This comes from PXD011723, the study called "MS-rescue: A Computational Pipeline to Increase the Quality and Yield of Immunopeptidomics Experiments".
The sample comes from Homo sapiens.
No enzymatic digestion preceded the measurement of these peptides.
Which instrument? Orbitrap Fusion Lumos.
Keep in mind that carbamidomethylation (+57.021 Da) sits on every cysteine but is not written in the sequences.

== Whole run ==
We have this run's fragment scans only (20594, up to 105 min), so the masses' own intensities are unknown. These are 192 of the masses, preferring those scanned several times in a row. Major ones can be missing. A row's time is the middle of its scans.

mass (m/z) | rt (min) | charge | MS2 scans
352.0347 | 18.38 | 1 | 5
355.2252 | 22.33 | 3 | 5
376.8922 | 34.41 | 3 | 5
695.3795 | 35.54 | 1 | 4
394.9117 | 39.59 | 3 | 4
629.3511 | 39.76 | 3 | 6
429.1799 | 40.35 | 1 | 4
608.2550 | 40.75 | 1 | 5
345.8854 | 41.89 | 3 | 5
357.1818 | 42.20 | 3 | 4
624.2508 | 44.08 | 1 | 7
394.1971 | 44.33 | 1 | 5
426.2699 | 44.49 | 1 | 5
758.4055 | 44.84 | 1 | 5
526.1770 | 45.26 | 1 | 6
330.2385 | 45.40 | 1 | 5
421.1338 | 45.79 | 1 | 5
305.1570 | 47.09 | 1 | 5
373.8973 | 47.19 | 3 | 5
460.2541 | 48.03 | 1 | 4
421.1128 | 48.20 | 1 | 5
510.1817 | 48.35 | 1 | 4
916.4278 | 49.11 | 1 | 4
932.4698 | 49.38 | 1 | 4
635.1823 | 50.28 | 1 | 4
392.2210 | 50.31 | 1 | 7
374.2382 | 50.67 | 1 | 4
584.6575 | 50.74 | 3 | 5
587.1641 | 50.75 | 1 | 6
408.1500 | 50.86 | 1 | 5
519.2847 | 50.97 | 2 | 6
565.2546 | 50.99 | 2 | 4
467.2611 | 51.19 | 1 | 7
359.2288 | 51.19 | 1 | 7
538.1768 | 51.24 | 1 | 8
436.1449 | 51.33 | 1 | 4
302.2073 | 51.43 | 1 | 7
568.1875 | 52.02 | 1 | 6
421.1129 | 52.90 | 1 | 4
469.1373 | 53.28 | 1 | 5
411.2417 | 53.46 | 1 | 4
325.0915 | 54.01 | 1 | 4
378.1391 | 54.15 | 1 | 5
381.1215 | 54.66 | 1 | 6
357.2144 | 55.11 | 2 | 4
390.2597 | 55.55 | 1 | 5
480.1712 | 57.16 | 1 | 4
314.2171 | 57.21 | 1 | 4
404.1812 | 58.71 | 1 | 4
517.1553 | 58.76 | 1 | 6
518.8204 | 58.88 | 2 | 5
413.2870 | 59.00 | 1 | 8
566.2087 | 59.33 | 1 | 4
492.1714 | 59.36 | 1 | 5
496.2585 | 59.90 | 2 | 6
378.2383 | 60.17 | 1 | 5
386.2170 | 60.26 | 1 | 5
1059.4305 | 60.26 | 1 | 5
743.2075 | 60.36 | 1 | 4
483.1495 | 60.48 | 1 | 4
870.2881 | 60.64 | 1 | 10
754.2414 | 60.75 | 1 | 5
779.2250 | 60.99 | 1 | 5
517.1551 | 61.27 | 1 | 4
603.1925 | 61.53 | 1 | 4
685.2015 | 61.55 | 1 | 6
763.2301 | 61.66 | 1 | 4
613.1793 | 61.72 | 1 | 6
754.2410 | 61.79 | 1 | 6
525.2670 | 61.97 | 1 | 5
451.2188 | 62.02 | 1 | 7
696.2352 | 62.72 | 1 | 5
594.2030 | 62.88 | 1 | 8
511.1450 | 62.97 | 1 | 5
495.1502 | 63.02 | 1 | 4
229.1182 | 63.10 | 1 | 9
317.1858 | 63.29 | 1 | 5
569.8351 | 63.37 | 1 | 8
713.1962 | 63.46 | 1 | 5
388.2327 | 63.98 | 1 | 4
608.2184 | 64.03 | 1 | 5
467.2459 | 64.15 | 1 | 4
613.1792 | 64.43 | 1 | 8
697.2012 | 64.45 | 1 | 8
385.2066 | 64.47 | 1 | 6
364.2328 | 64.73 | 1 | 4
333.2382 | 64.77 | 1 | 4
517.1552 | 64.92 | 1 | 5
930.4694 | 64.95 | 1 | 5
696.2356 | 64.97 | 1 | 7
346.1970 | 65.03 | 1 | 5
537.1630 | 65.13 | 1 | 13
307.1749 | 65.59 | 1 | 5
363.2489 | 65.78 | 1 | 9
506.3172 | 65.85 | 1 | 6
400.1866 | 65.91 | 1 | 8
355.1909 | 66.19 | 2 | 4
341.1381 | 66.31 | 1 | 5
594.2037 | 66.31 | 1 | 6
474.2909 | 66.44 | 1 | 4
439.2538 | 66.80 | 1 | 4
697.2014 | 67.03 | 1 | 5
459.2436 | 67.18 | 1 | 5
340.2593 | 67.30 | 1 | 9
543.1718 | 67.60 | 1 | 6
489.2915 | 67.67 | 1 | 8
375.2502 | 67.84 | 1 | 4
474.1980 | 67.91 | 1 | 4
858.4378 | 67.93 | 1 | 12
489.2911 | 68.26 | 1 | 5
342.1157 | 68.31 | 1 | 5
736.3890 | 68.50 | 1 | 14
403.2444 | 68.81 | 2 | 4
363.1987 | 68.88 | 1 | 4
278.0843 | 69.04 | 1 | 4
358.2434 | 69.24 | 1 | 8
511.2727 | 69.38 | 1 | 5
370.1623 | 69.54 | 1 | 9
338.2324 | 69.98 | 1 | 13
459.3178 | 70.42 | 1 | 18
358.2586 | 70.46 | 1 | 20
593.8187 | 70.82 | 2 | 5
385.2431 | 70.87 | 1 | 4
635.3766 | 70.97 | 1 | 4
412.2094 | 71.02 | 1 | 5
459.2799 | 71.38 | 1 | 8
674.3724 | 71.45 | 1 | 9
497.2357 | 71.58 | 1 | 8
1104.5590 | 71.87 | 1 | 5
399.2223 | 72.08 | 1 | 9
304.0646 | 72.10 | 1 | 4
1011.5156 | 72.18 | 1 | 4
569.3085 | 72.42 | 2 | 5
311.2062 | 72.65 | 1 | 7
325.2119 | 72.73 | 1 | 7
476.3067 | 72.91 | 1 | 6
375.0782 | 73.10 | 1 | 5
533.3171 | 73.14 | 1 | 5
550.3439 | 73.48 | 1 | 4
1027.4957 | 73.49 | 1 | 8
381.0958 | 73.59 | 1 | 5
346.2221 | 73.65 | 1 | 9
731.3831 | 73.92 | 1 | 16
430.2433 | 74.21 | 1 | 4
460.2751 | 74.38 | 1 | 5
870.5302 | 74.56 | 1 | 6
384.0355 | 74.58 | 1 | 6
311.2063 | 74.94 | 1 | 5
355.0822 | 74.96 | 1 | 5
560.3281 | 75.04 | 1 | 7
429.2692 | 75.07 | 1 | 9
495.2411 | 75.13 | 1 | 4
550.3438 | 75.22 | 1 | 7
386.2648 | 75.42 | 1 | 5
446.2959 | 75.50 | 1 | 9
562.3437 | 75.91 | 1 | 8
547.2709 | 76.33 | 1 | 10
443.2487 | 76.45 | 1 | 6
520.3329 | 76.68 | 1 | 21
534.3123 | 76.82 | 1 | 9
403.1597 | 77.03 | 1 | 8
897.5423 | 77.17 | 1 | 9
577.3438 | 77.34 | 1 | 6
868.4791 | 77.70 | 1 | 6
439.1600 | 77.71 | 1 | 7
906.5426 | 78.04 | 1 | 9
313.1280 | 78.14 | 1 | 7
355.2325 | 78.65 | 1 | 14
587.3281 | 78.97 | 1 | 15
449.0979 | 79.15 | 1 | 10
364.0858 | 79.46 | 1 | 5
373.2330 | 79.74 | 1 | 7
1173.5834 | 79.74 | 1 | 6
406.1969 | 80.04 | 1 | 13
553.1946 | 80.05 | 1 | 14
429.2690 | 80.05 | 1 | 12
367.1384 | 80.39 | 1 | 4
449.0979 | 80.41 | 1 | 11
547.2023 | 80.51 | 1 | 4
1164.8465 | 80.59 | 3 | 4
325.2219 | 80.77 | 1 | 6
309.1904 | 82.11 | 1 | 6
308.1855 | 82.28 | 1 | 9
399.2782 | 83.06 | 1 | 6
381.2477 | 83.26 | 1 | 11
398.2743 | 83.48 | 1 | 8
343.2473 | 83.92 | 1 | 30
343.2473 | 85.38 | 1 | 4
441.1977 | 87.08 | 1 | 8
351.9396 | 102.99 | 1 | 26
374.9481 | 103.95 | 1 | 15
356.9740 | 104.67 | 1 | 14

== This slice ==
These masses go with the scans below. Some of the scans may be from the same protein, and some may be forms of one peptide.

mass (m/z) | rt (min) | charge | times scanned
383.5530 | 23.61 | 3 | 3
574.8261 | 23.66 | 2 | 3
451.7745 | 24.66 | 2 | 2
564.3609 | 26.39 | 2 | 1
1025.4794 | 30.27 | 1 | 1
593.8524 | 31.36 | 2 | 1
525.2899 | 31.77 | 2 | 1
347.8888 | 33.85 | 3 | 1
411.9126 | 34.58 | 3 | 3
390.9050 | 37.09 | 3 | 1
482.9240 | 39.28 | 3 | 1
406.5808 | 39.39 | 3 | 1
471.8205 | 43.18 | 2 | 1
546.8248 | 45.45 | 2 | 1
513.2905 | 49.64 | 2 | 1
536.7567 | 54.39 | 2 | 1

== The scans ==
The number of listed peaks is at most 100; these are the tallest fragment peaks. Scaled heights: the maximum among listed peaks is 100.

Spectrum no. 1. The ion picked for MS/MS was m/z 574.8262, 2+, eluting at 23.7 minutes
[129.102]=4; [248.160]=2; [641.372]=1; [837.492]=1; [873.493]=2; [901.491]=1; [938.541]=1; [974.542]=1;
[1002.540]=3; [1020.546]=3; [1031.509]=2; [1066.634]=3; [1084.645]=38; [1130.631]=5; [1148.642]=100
Interpreted peaks:
| m/z | ion |
|---|---|
| 129.102 | y1-H2O |
| 248.160 | y2 |
| 641.372 | b5 |
| 837.492 | b7-CH4SO |
| 873.493 | a7 |
| 901.491 | b7 |
| 938.541 | b8-CH4SO |
| 974.542 | y8-H2O |
| 1002.540 | b8 |
| 1148.642 | p |
Ranking:
1. RLNEKM(+15.99)ITK (0.90)
Source protein: Ankyrin repeat domain-containing protein 18A (ANKRD18A, Q8IVF6)

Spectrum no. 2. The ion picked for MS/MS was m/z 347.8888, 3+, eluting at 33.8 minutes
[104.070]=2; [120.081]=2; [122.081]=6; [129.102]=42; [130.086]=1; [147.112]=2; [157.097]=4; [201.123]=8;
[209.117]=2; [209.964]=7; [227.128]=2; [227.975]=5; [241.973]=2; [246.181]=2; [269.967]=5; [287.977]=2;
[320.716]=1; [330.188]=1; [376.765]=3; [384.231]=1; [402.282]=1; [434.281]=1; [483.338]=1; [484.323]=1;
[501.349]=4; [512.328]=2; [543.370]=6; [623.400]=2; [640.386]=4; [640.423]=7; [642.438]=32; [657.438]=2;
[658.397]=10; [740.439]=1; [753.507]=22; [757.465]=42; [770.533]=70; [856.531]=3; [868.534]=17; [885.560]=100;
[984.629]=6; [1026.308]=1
Interpreted peaks:
| m/z | ion |
|---|---|
| 129.102 | a2 |
| 130.086 | y1-NH3 |
| 147.112 | y1 |
| 157.097 | b2 |
| 246.181 | y2 |
| 320.716 | y5-NH3++ |
| 402.282 | y3 |
| 434.281 | y7-H2O++ |
| 483.338 | y4-H2O |
| 484.323 | y4-NH3 |
| 501.349 | y4 |
| 640.423 | y5-NH3 |
| 753.507 | y6-NH3 |
| 770.533 | y6 |
| 868.534 | y7-NH3 |
| 885.560 | y7 |
| 984.629 | y8 |
Ranking:
1. GVDIRVRVK (0.99)
Source protein: Small ribosomal subunit protein uS9 (RPS16, P62249)

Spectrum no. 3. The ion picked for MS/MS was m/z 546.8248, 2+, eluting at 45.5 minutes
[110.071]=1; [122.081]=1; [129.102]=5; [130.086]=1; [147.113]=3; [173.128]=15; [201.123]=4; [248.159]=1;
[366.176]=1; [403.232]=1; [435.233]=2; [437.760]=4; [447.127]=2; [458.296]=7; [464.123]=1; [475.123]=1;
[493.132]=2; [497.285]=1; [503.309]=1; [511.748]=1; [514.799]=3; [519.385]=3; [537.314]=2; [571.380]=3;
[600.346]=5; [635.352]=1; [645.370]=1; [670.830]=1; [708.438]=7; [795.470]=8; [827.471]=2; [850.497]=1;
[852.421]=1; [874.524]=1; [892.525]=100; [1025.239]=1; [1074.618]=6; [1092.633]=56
Interpreted peaks:
| m/z | ion |
|---|---|
| 110.071 | imm(H) |
| 129.102 | y1-H2O |
| 130.086 | y1-NH3 |
| 147.113 | y1 |
| 173.128 | a2 |
| 201.123 | b2 |
| 248.159 | y2 |
| 435.233 | internal-LPSH |
| 437.760 | y8-H2O++ |
| 458.296 | y4 |
| 503.309 | y9++ |
| 571.380 | y5 |
| 635.352 | b6 |
| 645.370 | internal-PSHLPL |
| 708.438 | y6 |
| 795.470 | y7 |
| 827.471 | b8-H2O |
| 892.525 | y8 |
| 1092.633 | p |
Ranking:
1. SLPSHLPLTK (0.99)
Source protein: Cyclic AMP-responsive element-binding protein 3-like protein 4 (CREB3L4, Q8TEY5)

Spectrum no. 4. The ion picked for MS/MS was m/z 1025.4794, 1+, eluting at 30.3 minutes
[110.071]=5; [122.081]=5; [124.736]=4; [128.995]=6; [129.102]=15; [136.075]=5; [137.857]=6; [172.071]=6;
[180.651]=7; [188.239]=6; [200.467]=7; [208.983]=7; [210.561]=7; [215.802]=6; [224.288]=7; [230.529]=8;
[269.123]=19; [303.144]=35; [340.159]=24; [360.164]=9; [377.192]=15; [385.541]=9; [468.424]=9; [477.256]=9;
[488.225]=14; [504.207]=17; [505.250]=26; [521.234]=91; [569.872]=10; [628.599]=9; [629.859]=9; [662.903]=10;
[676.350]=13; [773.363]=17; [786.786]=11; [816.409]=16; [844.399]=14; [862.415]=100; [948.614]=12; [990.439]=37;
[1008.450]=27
Interpreted peaks:
| m/z | ion |
|---|---|
| 136.075 | imm(Y) |
| 172.071 | internal-GN |
| 269.123 | internal-PGN |
| 340.159 | internal-GQPG |
| 377.192 | b3 |
| 477.256 | a4 |
| 488.225 | b4-NH3 |
| 504.207 | y5-NH3 |
| 505.250 | b4 |
| 521.234 | y5 |
| 773.363 | b7 |
| 816.409 | a8 |
| 844.399 | b8 |
| 862.415 | y8 |
| 1008.450 | p-NH3 |
Ranking:
1. YRGQPGNAY (0.99)
Source protein: RNA-binding protein 14 (RBM14, Q96PK6)

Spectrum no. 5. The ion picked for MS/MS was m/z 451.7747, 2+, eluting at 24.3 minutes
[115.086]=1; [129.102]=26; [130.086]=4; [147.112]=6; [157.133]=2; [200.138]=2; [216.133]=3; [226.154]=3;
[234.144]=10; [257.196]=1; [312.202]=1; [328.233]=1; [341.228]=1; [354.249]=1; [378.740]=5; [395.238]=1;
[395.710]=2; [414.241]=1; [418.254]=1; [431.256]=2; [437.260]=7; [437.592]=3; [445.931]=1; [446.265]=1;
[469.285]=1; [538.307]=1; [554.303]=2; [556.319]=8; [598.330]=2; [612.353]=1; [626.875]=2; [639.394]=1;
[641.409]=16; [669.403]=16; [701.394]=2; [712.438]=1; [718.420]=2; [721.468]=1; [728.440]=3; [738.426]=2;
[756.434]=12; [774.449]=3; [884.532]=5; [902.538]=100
Interpreted peaks:
| m/z | ion |
|---|---|
| 129.102 | y1-H2O |
| 130.086 | y1-NH3 |
| 147.112 | y1 |
| 157.133 | a2 |
| 216.133 | y2-H2O |
| 234.144 | y2 |
| 341.228 | b3 |
| 469.285 | b4 |
| 538.307 | b5-H2O |
| 556.319 | b5 |
| 641.409 | a6 |
| 669.403 | b6 |
| 701.394 | y6-NH3 |
| 718.420 | y6 |
| 728.440 | a7 |
| 738.426 | b7-H2O |
| 756.434 | b7 |
| 902.538 | p |
Ranking:
1. AIRQSISK (0.99)
Source protein: Small ribosomal subunit protein uS9 (RPS16, P62249)

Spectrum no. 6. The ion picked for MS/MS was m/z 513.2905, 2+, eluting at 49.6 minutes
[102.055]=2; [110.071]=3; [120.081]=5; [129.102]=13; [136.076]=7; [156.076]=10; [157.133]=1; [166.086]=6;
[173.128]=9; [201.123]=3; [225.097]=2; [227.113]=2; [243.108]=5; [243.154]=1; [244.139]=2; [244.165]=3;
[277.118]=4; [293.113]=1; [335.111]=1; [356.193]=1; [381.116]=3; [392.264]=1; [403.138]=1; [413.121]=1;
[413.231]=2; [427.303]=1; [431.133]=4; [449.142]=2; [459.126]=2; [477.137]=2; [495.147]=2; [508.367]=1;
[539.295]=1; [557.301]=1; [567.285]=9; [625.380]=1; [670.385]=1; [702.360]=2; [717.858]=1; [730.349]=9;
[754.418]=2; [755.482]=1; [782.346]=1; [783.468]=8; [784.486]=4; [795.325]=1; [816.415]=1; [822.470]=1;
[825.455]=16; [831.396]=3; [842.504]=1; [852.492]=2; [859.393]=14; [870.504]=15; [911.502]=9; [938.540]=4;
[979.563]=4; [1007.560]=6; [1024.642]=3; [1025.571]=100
Interpreted peaks:
| m/z | ion |
|---|---|
| 102.055 | imm(E) |
| 110.071 | imm(H) |
| 156.076 | y1 |
| 173.128 | a2 |
| 201.123 | b2 |
| 225.097 | y2-H2O |
| 243.108 | y2 |
| 244.165 | a3 |
| 356.193 | y3 |
| 413.231 | y7++ |
| 539.295 | b5-H2O |
| 557.301 | b5 |
| 625.380 | y5 |
| 670.385 | b6 |
| 754.418 | y6 |
| 783.468 | b7 |
| 825.455 | y7 |
| 842.504 | a8 |
| 852.492 | b8-H2O |
| 870.504 | b8 |
| 938.540 | y8 |
| 1025.571 | p |
Ranking:
1. SLAERLLSH (0.99)
Source protein: Ankyrin repeat domain-containing protein 18A (ANKRD18A, Q8IVF6) (or a close relative)

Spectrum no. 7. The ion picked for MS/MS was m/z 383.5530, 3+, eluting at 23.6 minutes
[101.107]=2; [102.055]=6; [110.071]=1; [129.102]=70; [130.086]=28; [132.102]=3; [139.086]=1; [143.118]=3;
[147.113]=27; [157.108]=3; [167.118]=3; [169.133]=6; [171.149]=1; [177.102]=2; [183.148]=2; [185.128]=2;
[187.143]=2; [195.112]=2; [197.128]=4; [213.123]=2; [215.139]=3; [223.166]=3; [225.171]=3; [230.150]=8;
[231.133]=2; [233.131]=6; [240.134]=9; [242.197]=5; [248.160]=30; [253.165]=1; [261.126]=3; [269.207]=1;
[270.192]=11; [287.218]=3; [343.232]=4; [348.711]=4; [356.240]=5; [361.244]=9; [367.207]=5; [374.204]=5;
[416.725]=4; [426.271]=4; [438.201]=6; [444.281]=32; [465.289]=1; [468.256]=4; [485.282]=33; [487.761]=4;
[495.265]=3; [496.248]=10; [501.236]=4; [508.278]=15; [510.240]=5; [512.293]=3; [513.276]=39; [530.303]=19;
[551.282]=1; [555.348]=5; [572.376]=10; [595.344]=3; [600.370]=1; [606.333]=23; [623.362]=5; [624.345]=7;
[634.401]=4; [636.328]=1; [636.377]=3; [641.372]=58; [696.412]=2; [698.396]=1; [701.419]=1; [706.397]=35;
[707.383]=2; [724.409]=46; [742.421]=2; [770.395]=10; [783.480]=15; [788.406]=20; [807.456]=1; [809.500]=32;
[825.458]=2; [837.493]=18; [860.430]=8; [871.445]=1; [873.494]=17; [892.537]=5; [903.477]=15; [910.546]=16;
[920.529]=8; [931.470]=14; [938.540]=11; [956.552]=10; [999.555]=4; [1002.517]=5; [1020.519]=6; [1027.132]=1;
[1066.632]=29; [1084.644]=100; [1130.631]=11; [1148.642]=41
Interpreted peaks:
| m/z | ion |
|---|---|
| 101.107 | imm(K) |
| 102.055 | imm(E) |
| 129.102 | y1-H2O |
| 130.086 | y1-NH3 |
| 147.113 | y1 |
| 230.150 | y2-H2O |
| 231.133 | y2-NH3 |
| 242.197 | a2 |
| 248.160 | y2 |
| 253.165 | b2-NH3 |
| 270.192 | b2 |
| 343.232 | y3-H2O |
| 356.240 | a3 |
| 361.244 | y3 |
| 367.207 | b3-NH3 |
| 374.204 | y6-H2O++ |
| 444.281 | y4-CH4SO |
| 485.282 | a4 |
| 495.265 | b4-H2O |
| 496.248 | b4-NH3 |
| 508.278 | y4 |
| 513.276 | b4 |
| 572.376 | y5-CH4SO |
| 623.362 | b5-H2O |
| 624.345 | b5-NH3 |
| 636.377 | y5 |
| 641.372 | b5 |
| 701.419 | y6-CH4SO |
| 724.409 | b6-CH4SO |
| 770.395 | b6-H2O |
| 788.406 | b6 |
| 837.493 | b7-CH4SO |
| 938.540 | b8-CH4SO |
| 1148.642 | p |
Ranking:
1. RLNEKM(+15.99)ITK (0.99)
Source protein: Ankyrin repeat domain-containing protein 18A (ANKRD18A, Q8IVF6)

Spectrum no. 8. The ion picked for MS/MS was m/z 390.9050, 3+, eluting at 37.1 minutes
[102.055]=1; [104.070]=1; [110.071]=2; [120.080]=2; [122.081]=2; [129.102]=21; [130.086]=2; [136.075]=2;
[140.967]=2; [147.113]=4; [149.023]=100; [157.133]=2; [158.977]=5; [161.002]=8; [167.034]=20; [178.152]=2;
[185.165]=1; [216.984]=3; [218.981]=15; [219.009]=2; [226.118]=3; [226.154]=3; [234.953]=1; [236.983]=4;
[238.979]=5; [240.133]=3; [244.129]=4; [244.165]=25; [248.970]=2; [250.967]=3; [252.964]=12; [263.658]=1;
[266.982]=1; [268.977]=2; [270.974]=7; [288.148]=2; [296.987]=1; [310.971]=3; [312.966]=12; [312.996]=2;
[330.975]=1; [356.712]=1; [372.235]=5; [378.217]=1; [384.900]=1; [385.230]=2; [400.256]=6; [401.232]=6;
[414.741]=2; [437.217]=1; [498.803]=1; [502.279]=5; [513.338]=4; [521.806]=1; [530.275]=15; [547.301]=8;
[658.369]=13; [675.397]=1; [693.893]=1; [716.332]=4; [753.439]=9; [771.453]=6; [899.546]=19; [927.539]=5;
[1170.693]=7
Interpreted peaks:
| m/z | ion |
|---|---|
| 102.055 | imm(E) |
| 129.102 | y1-H2O |
| 130.086 | y1-NH3 |
| 147.113 | y1 |
| 226.154 | y2-H2O |
| 244.165 | y2 |
| 288.148 | b2 |
| 384.900 | p-H2O+++ |
| 385.230 | p-NH3+++ |
| 400.256 | y4 |
| 401.232 | b3 |
| 414.741 | b7++ |
| 498.803 | y9-H2O++ |
| 502.279 | a4 |
| 513.338 | y5 |
| 530.275 | b4 |
| 658.369 | b5 |
| 753.439 | b6-H2O |
| 771.453 | b6 |
| 899.546 | a8 |
| 927.539 | b8 |
| 1170.693 | p |
Ranking:
1. RMLEKLGVPK (0.99)
Source protein: Allograft inflammatory factor 1 (AIF1, P55008)

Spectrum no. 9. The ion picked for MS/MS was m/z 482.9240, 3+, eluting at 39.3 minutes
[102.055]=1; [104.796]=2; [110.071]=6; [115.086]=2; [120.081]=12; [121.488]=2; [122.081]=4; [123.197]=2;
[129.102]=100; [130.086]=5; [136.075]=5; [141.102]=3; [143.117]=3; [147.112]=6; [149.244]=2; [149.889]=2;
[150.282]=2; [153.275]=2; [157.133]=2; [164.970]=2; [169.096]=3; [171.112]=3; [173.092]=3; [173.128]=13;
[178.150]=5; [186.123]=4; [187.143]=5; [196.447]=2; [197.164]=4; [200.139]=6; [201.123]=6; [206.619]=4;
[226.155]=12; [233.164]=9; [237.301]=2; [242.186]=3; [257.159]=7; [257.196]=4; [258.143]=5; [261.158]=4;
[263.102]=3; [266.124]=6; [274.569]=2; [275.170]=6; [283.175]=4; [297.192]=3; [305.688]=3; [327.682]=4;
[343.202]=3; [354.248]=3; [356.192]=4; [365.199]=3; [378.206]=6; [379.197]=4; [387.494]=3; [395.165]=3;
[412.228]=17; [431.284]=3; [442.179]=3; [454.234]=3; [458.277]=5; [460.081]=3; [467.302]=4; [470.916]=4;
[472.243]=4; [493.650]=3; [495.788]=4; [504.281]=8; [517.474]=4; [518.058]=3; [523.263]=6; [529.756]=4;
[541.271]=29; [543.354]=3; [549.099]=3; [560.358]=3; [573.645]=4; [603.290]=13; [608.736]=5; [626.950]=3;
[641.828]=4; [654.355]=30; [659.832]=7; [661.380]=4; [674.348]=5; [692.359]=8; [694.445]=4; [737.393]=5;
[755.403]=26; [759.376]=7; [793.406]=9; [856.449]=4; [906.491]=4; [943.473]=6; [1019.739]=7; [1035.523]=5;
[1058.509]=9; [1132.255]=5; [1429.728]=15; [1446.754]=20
Interpreted peaks:
| m/z | ion |
|---|---|
| 102.055 | imm(E) |
| 110.071 | imm(H) |
| 120.081 | imm(F) |
| 129.102 | y1-H2O |
| 130.086 | y1-NH3 |
| 147.112 | y1 |
| 186.123 | b3-H2O++ |
| 206.619 | y3++ |
| 233.164 | internal-LF-CO |
| 242.186 | b2 |
| 257.159 | y2-H2O |
| 258.143 | y2-NH3 |
| 261.158 | internal-LF |
| 263.102 | internal-FD |
| 266.124 | internal-HQ |
| 275.170 | y2 |
| 327.682 | y5++ |
| 378.206 | y6++ |
| 395.165 | internal-EHQ |
| 412.228 | y3 |
| 472.243 | y8++ |
| 504.281 | b4 |
| 523.263 | y4-H2O |
| 529.756 | y9++ |
| 541.271 | y4 |
| 603.290 | y10++ |
| 641.828 | b11-H2O++ |
| 654.355 | y5 |
| 659.832 | y11++ |
| 674.348 | b6-H2O |
| 692.359 | b6 |
| 737.393 | y6-H2O |
| 755.403 | y6 |
| 793.406 | b7 |
| 856.449 | y7 |
| 906.491 | b8 |
| 943.473 | y8 |
| 1035.523 | b9 |
| 1058.509 | y9 |
| 1446.754 | p |
Ranking:
1. KLFDSTTLEHQK (0.99)
Source protein: Eukaryotic translation initiation factor 3 subunit I (EIF3I, Q13347)

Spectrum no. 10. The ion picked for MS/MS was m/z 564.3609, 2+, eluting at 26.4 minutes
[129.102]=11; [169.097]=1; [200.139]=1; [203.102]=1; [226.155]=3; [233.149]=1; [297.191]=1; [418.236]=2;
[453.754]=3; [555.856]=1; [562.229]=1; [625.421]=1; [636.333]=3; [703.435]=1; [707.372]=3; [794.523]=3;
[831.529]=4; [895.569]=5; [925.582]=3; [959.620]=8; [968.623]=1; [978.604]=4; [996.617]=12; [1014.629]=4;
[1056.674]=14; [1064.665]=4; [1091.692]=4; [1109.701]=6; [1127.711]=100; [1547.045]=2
Interpreted peaks:
| m/z | ion |
|---|---|
| 169.097 | b2 |
| 233.149 | y2 |
| 297.191 | b3 |
| 703.435 | y6 |
| 794.523 | b7 |
| 831.529 | y7 |
| 895.569 | b8 |
| 959.620 | y8 |
| 968.623 | a9 |
| 978.604 | b9-H2O |
| 996.617 | b9 |
| 1056.674 | y9 |
| 1127.711 | p |
Ranking:
1. APKKKIQTTL (0.99)
Source protein: Protein MCM10 homolog (MCM10, Q7L590)

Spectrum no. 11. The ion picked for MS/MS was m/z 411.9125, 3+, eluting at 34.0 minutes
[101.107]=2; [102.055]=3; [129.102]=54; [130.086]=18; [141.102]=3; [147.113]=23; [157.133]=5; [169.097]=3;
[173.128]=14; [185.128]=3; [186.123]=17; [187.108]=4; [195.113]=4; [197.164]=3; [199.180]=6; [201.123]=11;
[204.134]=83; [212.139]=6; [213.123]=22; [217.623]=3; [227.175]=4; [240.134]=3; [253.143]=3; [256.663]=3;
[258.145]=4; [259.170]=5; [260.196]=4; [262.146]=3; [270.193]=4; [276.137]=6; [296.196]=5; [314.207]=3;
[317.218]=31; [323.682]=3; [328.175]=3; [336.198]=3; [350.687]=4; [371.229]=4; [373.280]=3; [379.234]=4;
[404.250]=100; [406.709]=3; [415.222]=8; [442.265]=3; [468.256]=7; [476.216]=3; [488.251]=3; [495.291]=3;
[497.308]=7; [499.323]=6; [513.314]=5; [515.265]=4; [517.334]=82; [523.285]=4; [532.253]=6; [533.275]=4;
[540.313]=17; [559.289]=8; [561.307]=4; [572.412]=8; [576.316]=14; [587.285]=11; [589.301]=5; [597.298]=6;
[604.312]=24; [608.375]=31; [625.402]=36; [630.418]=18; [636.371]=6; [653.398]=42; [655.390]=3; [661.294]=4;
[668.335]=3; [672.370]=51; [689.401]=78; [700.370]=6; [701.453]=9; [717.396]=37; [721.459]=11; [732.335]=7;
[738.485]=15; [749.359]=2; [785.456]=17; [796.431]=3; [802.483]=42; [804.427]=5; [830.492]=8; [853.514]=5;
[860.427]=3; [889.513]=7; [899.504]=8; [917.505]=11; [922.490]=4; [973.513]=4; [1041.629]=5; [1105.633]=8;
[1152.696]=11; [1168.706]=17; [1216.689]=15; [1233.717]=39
Interpreted peaks:
| m/z | ion |
|---|---|
| 101.107 | a1 |
| 102.055 | imm(E) |
| 129.102 | y1-H2O |
| 130.086 | y1-NH3 |
| 147.113 | y1 |
| 186.123 | y2-H2O |
| 187.108 | y2-NH3 |
| 204.134 | y2 |
| 212.139 | b2-CH4SO |
| 240.134 | internal-SIG-H2O |
| 258.145 | internal-SIG |
| 259.170 | y5++ |
| 276.137 | b2 |
| 296.196 | internal-LLS-H2O |
| 314.207 | internal-LLS |
| 317.218 | y3 |
| 350.687 | b6-NH3++ |
| 371.229 | internal-LSIG |
| 404.250 | y4 |
| 442.265 | internal-KEAL |
| 476.216 | internal-M(+15.99)KEA |
| 499.323 | y5-H2O |
| 515.265 | b4-H2O |
| 517.334 | y5 |
| 533.275 | b4 |
| 540.313 | b5-CH4SO |
| 576.316 | a5 |
| 587.285 | b5-NH3 |
| 604.312 | b5 |
| 630.418 | y6 |
| 653.398 | b6-CH4SO |
| 689.401 | a6 |
| 700.370 | b6-NH3 |
| 701.453 | y7 |
| 717.396 | b6 |
| 853.514 | b8-CH4SO |
| 889.513 | a8 |
| 899.504 | b8-H2O |
| 917.505 | b8 |
| 1041.629 | y10-CH4SO |
| 1105.633 | y10 |
| 1233.717 | p |
Ranking:
1. KM(+15.99)KEALLSIGK (0.99)
Source protein: Protein FAM136A (FAM136A, Q96C01)

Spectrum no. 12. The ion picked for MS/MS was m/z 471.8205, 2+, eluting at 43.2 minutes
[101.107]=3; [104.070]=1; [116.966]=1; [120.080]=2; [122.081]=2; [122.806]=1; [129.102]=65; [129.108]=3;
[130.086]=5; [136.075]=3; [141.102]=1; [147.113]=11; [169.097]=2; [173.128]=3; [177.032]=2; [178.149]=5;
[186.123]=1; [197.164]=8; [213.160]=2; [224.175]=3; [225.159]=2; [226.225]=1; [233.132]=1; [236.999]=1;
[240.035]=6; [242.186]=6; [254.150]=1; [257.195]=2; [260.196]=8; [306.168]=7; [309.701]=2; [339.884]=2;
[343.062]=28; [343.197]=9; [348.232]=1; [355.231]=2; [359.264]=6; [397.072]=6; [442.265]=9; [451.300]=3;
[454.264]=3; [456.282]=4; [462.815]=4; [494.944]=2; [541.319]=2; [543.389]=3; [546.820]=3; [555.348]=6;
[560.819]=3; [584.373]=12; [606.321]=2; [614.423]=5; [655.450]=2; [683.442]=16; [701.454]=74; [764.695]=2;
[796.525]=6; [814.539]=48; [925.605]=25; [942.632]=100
Interpreted peaks:
| m/z | ion |
|---|---|
| 101.107 | a1 |
| 129.102 | y1-H2O |
| 130.086 | y1-NH3 |
| 147.113 | y1 |
| 224.175 | b2-H2O |
| 225.159 | b2-NH3 |
| 242.186 | b2 |
| 260.196 | y2 |
| 343.197 | internal-LSAA |
| 355.231 | internal-AAIV |
| 359.264 | y3 |
| 454.264 | b5-NH3 |
| 462.815 | p-H2O++ |
| 543.389 | y5 |
| 584.373 | b6 |
| 614.423 | y6 |
| 655.450 | a7 |
| 683.442 | b7 |
| 701.454 | y7 |
| 796.525 | b8 |
| 814.539 | y8 |
| 942.632 | p |
Ranking:
1. KLSAAIVLK (0.99)
Source protein: Nuclear pore complex protein Nup133 (NUP133, Q8WUM0)

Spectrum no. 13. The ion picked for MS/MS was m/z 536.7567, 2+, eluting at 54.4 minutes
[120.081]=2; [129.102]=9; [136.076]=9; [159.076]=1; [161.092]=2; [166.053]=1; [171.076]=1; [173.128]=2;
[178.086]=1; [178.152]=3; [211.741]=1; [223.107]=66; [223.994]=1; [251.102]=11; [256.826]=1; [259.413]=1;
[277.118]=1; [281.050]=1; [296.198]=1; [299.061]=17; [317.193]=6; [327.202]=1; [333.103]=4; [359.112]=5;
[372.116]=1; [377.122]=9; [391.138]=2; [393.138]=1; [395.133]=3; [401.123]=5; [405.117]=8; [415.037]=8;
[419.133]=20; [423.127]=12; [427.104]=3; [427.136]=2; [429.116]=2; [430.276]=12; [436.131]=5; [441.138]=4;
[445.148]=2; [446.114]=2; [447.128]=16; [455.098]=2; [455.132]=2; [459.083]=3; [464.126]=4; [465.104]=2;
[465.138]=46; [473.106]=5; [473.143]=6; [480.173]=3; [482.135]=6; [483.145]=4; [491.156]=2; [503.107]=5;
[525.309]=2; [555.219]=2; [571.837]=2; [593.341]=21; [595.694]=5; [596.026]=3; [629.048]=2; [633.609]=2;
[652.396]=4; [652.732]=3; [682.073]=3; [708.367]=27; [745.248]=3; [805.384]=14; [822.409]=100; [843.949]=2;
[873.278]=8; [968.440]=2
Interpreted peaks:
| m/z | ion |
|---|---|
| 136.076 | imm(Y) |
| 161.092 | y2 |
| 223.107 | a2 |
| 251.102 | b2 |
| 317.193 | y3 |
| 393.138 | internal-YND |
| 430.276 | y4 |
| 480.173 | b4 |
| 593.341 | y5 |
| 708.367 | y6 |
| 805.384 | y7-NH3 |
| 822.409 | y7 |
| 968.440 | y8-NH3 |
Ranking:
1. SYNDYLRAA (0.99)
Source protein: RNA-binding protein 14 (RBM14, Q96PK6)

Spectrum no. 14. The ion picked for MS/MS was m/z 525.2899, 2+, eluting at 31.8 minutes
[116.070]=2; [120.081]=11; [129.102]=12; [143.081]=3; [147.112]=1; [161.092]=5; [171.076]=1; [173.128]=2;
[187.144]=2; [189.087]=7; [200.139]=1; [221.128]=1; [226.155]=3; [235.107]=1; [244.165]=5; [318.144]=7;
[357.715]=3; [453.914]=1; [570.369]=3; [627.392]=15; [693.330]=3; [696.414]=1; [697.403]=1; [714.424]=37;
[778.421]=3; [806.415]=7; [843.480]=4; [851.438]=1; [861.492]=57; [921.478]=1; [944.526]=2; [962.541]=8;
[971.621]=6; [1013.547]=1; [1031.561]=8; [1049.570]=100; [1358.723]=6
Interpreted peaks:
| m/z | ion |
|---|---|
| 120.081 | imm(F) |
| 129.102 | y1-H2O |
| 147.112 | y1 |
| 161.092 | a2 |
| 171.076 | b2-H2O |
| 189.087 | b2 |
| 226.155 | y2-H2O |
| 235.107 | internal-FS |
| 244.165 | y2 |
| 318.144 | b3-H2O |
| 357.715 | y7++ |
| 570.369 | y5 |
| 627.392 | y6 |
| 693.330 | b7 |
| 696.414 | y7-H2O |
| 697.403 | y7-NH3 |
| 714.424 | y7 |
| 778.421 | a8 |
| 806.415 | b8 |
| 843.480 | y8-H2O |
| 861.492 | y8 |
| 944.526 | y9-H2O |
| 962.541 | y9 |
| 1049.570 | p |
Ranking:
1. STFSGGRIPK (0.99)
Source protein: Protein MCM10 homolog (MCM10, Q7L590)

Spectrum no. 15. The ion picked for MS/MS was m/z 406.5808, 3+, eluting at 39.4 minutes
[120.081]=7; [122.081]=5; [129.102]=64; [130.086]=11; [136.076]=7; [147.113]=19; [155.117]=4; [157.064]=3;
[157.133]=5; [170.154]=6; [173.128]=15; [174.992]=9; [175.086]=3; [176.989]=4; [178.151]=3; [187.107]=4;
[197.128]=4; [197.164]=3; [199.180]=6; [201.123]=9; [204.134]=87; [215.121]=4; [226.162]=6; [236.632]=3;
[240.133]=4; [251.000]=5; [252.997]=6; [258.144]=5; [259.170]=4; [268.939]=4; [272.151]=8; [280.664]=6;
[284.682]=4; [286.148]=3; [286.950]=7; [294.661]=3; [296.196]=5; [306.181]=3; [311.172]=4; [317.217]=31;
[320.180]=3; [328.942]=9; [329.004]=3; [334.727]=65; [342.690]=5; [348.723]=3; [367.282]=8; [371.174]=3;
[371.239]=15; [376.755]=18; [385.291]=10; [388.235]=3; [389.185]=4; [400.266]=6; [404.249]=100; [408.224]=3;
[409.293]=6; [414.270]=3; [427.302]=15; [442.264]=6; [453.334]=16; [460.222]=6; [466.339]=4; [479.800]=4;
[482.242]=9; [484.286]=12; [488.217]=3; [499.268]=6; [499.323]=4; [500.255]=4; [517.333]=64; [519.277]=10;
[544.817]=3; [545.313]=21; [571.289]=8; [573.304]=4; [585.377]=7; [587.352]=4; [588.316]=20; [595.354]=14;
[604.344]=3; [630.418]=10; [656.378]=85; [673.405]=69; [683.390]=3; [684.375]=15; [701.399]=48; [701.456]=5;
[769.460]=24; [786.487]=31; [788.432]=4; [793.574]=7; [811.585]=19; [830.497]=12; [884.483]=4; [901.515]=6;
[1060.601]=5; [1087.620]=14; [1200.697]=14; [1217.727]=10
Against scan 11, the neutral mass is about 16.00 Da lighter. Recurring here: scan 11's y1, y2, y3, y4, y5, y5++, y6 and y7. Shifted by that mass: scan 11's b5 to 588.316, b6 to 701.399, b8 to 901.515.
Interpreted peaks:
| m/z | ion |
|---|---|
| 129.102 | y1-H2O |
| 130.086 | y1-NH3 |
| 147.113 | y1 |
| 187.107 | y2-NH3 |
| 204.134 | y2 |
| 240.133 | internal-SIG-H2O |
| 258.144 | internal-SIG |
| 259.170 | y5++ |
| 286.148 | b5-NH3++ |
| 294.661 | b5++ |
| 317.217 | y3 |
| 342.690 | b6-NH3++ |
| 371.174 | internal-MKE-H2O |
| 388.235 | b3 |
| 389.185 | internal-MKE |
| 404.249 | y4 |
| 442.264 | internal-KEAL |
| 460.222 | internal-MKEA |
| 479.800 | y9++ |
| 499.268 | b4-H2O |
| 499.323 | y5-H2O |
| 500.255 | b4-NH3 |
| 517.333 | y5 |
| 571.289 | b5-NH3 |
| 588.316 | b5 |
| 630.418 | y6 |
| 673.405 | a6 |
| 683.390 | b6-H2O |
| 684.375 | b6-NH3 |
| 701.399 | b6 |
| 701.456 | y7 |
| 830.497 | y8 |
| 884.483 | b8-NH3 |
| 901.515 | b8 |
| 1217.727 | p |
Ranking:
1. KMKEALLSIGK (0.99)
Source protein: Protein FAM136A (FAM136A, Q96C01)

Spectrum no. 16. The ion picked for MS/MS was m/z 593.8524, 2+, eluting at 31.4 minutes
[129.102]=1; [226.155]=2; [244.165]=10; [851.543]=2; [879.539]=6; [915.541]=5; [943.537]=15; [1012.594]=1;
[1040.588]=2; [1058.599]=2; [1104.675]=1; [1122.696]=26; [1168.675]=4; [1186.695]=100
Interpreted peaks:
| m/z | ion |
|---|---|
| 129.102 | y1-H2O |
| 226.155 | y2-H2O |
| 244.165 | y2 |
| 879.539 | b8-CH4SO |
| 915.541 | a8 |
| 943.537 | b8 |
| 1012.594 | y9-H2O |
| 1040.588 | b9 |
| 1186.695 | p |
Ranking:
1. RM(+15.99)LEKLGVPK (0.60)
Source protein: Allograft inflammatory factor 1 (AIF1, P55008), if the peptide is right

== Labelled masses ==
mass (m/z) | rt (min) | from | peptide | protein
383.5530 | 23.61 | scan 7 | RLNEKM(+15.99)ITK | ANKRD18A
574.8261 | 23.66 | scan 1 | RLNEKM(+15.99)ITK | ANKRD18A
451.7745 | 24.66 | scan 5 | AIRQSISK | RPS16
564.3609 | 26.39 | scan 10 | APKKKIQTTL | MCM10
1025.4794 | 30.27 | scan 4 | YRGQPGNAY | RBM14
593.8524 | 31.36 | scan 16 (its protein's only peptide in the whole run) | RM(+15.99)LEKLGVPK (uncertain) | AIF1, if the peptide is right (rests on one peptide)
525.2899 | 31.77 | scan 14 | STFSGGRIPK | MCM10
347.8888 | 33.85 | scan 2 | GVDIRVRVK | RPS16
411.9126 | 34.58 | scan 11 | KM(+15.99)KEALLSIGK | FAM136A
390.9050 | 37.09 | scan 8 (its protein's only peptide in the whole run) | RMLEKLGVPK | AIF1 (rests on one peptide)
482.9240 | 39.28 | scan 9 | KLFDSTTLEHQK | EIF3I
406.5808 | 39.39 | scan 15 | KMKEALLSIGK | FAM136A
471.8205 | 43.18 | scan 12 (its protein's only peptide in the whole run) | KLSAAIVLK | NUP133 (rests on one peptide)
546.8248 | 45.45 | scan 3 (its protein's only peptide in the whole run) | SLPSHLPLTK | CREB3L4 (rests on one peptide)
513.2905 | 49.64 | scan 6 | SLAERLLSH | ANKRD18A (or a close relative)
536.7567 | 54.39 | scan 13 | SYNDYLRAA | RBM14

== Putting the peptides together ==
- Scans 1, 6 and 7: 2 peptides of Ankyrin repeat domain-containing protein 18A (ANKRD18A, Q8IVF6). These scans cover residues 148-156 and 374-382 of its 992 residues. 1 of the peptides could also come from a close relative.
- Scans 2 and 5: 2 peptides of Small ribosomal subunit protein uS9 (RPS16, P62249). These scans cover residues 65-73 and 83-90 of its 146 residues.
- Scans 4 and 13: 2 peptides of RNA-binding protein 14 (RBM14, Q96PK6). These scans cover residues 540-548 and 651-659 of its 669 residues.
- Scans 10 and 14: 2 peptides of Protein MCM10 homolog (MCM10, Q7L590). These scans cover residues 432-441 and 478-487 of its 875 residues.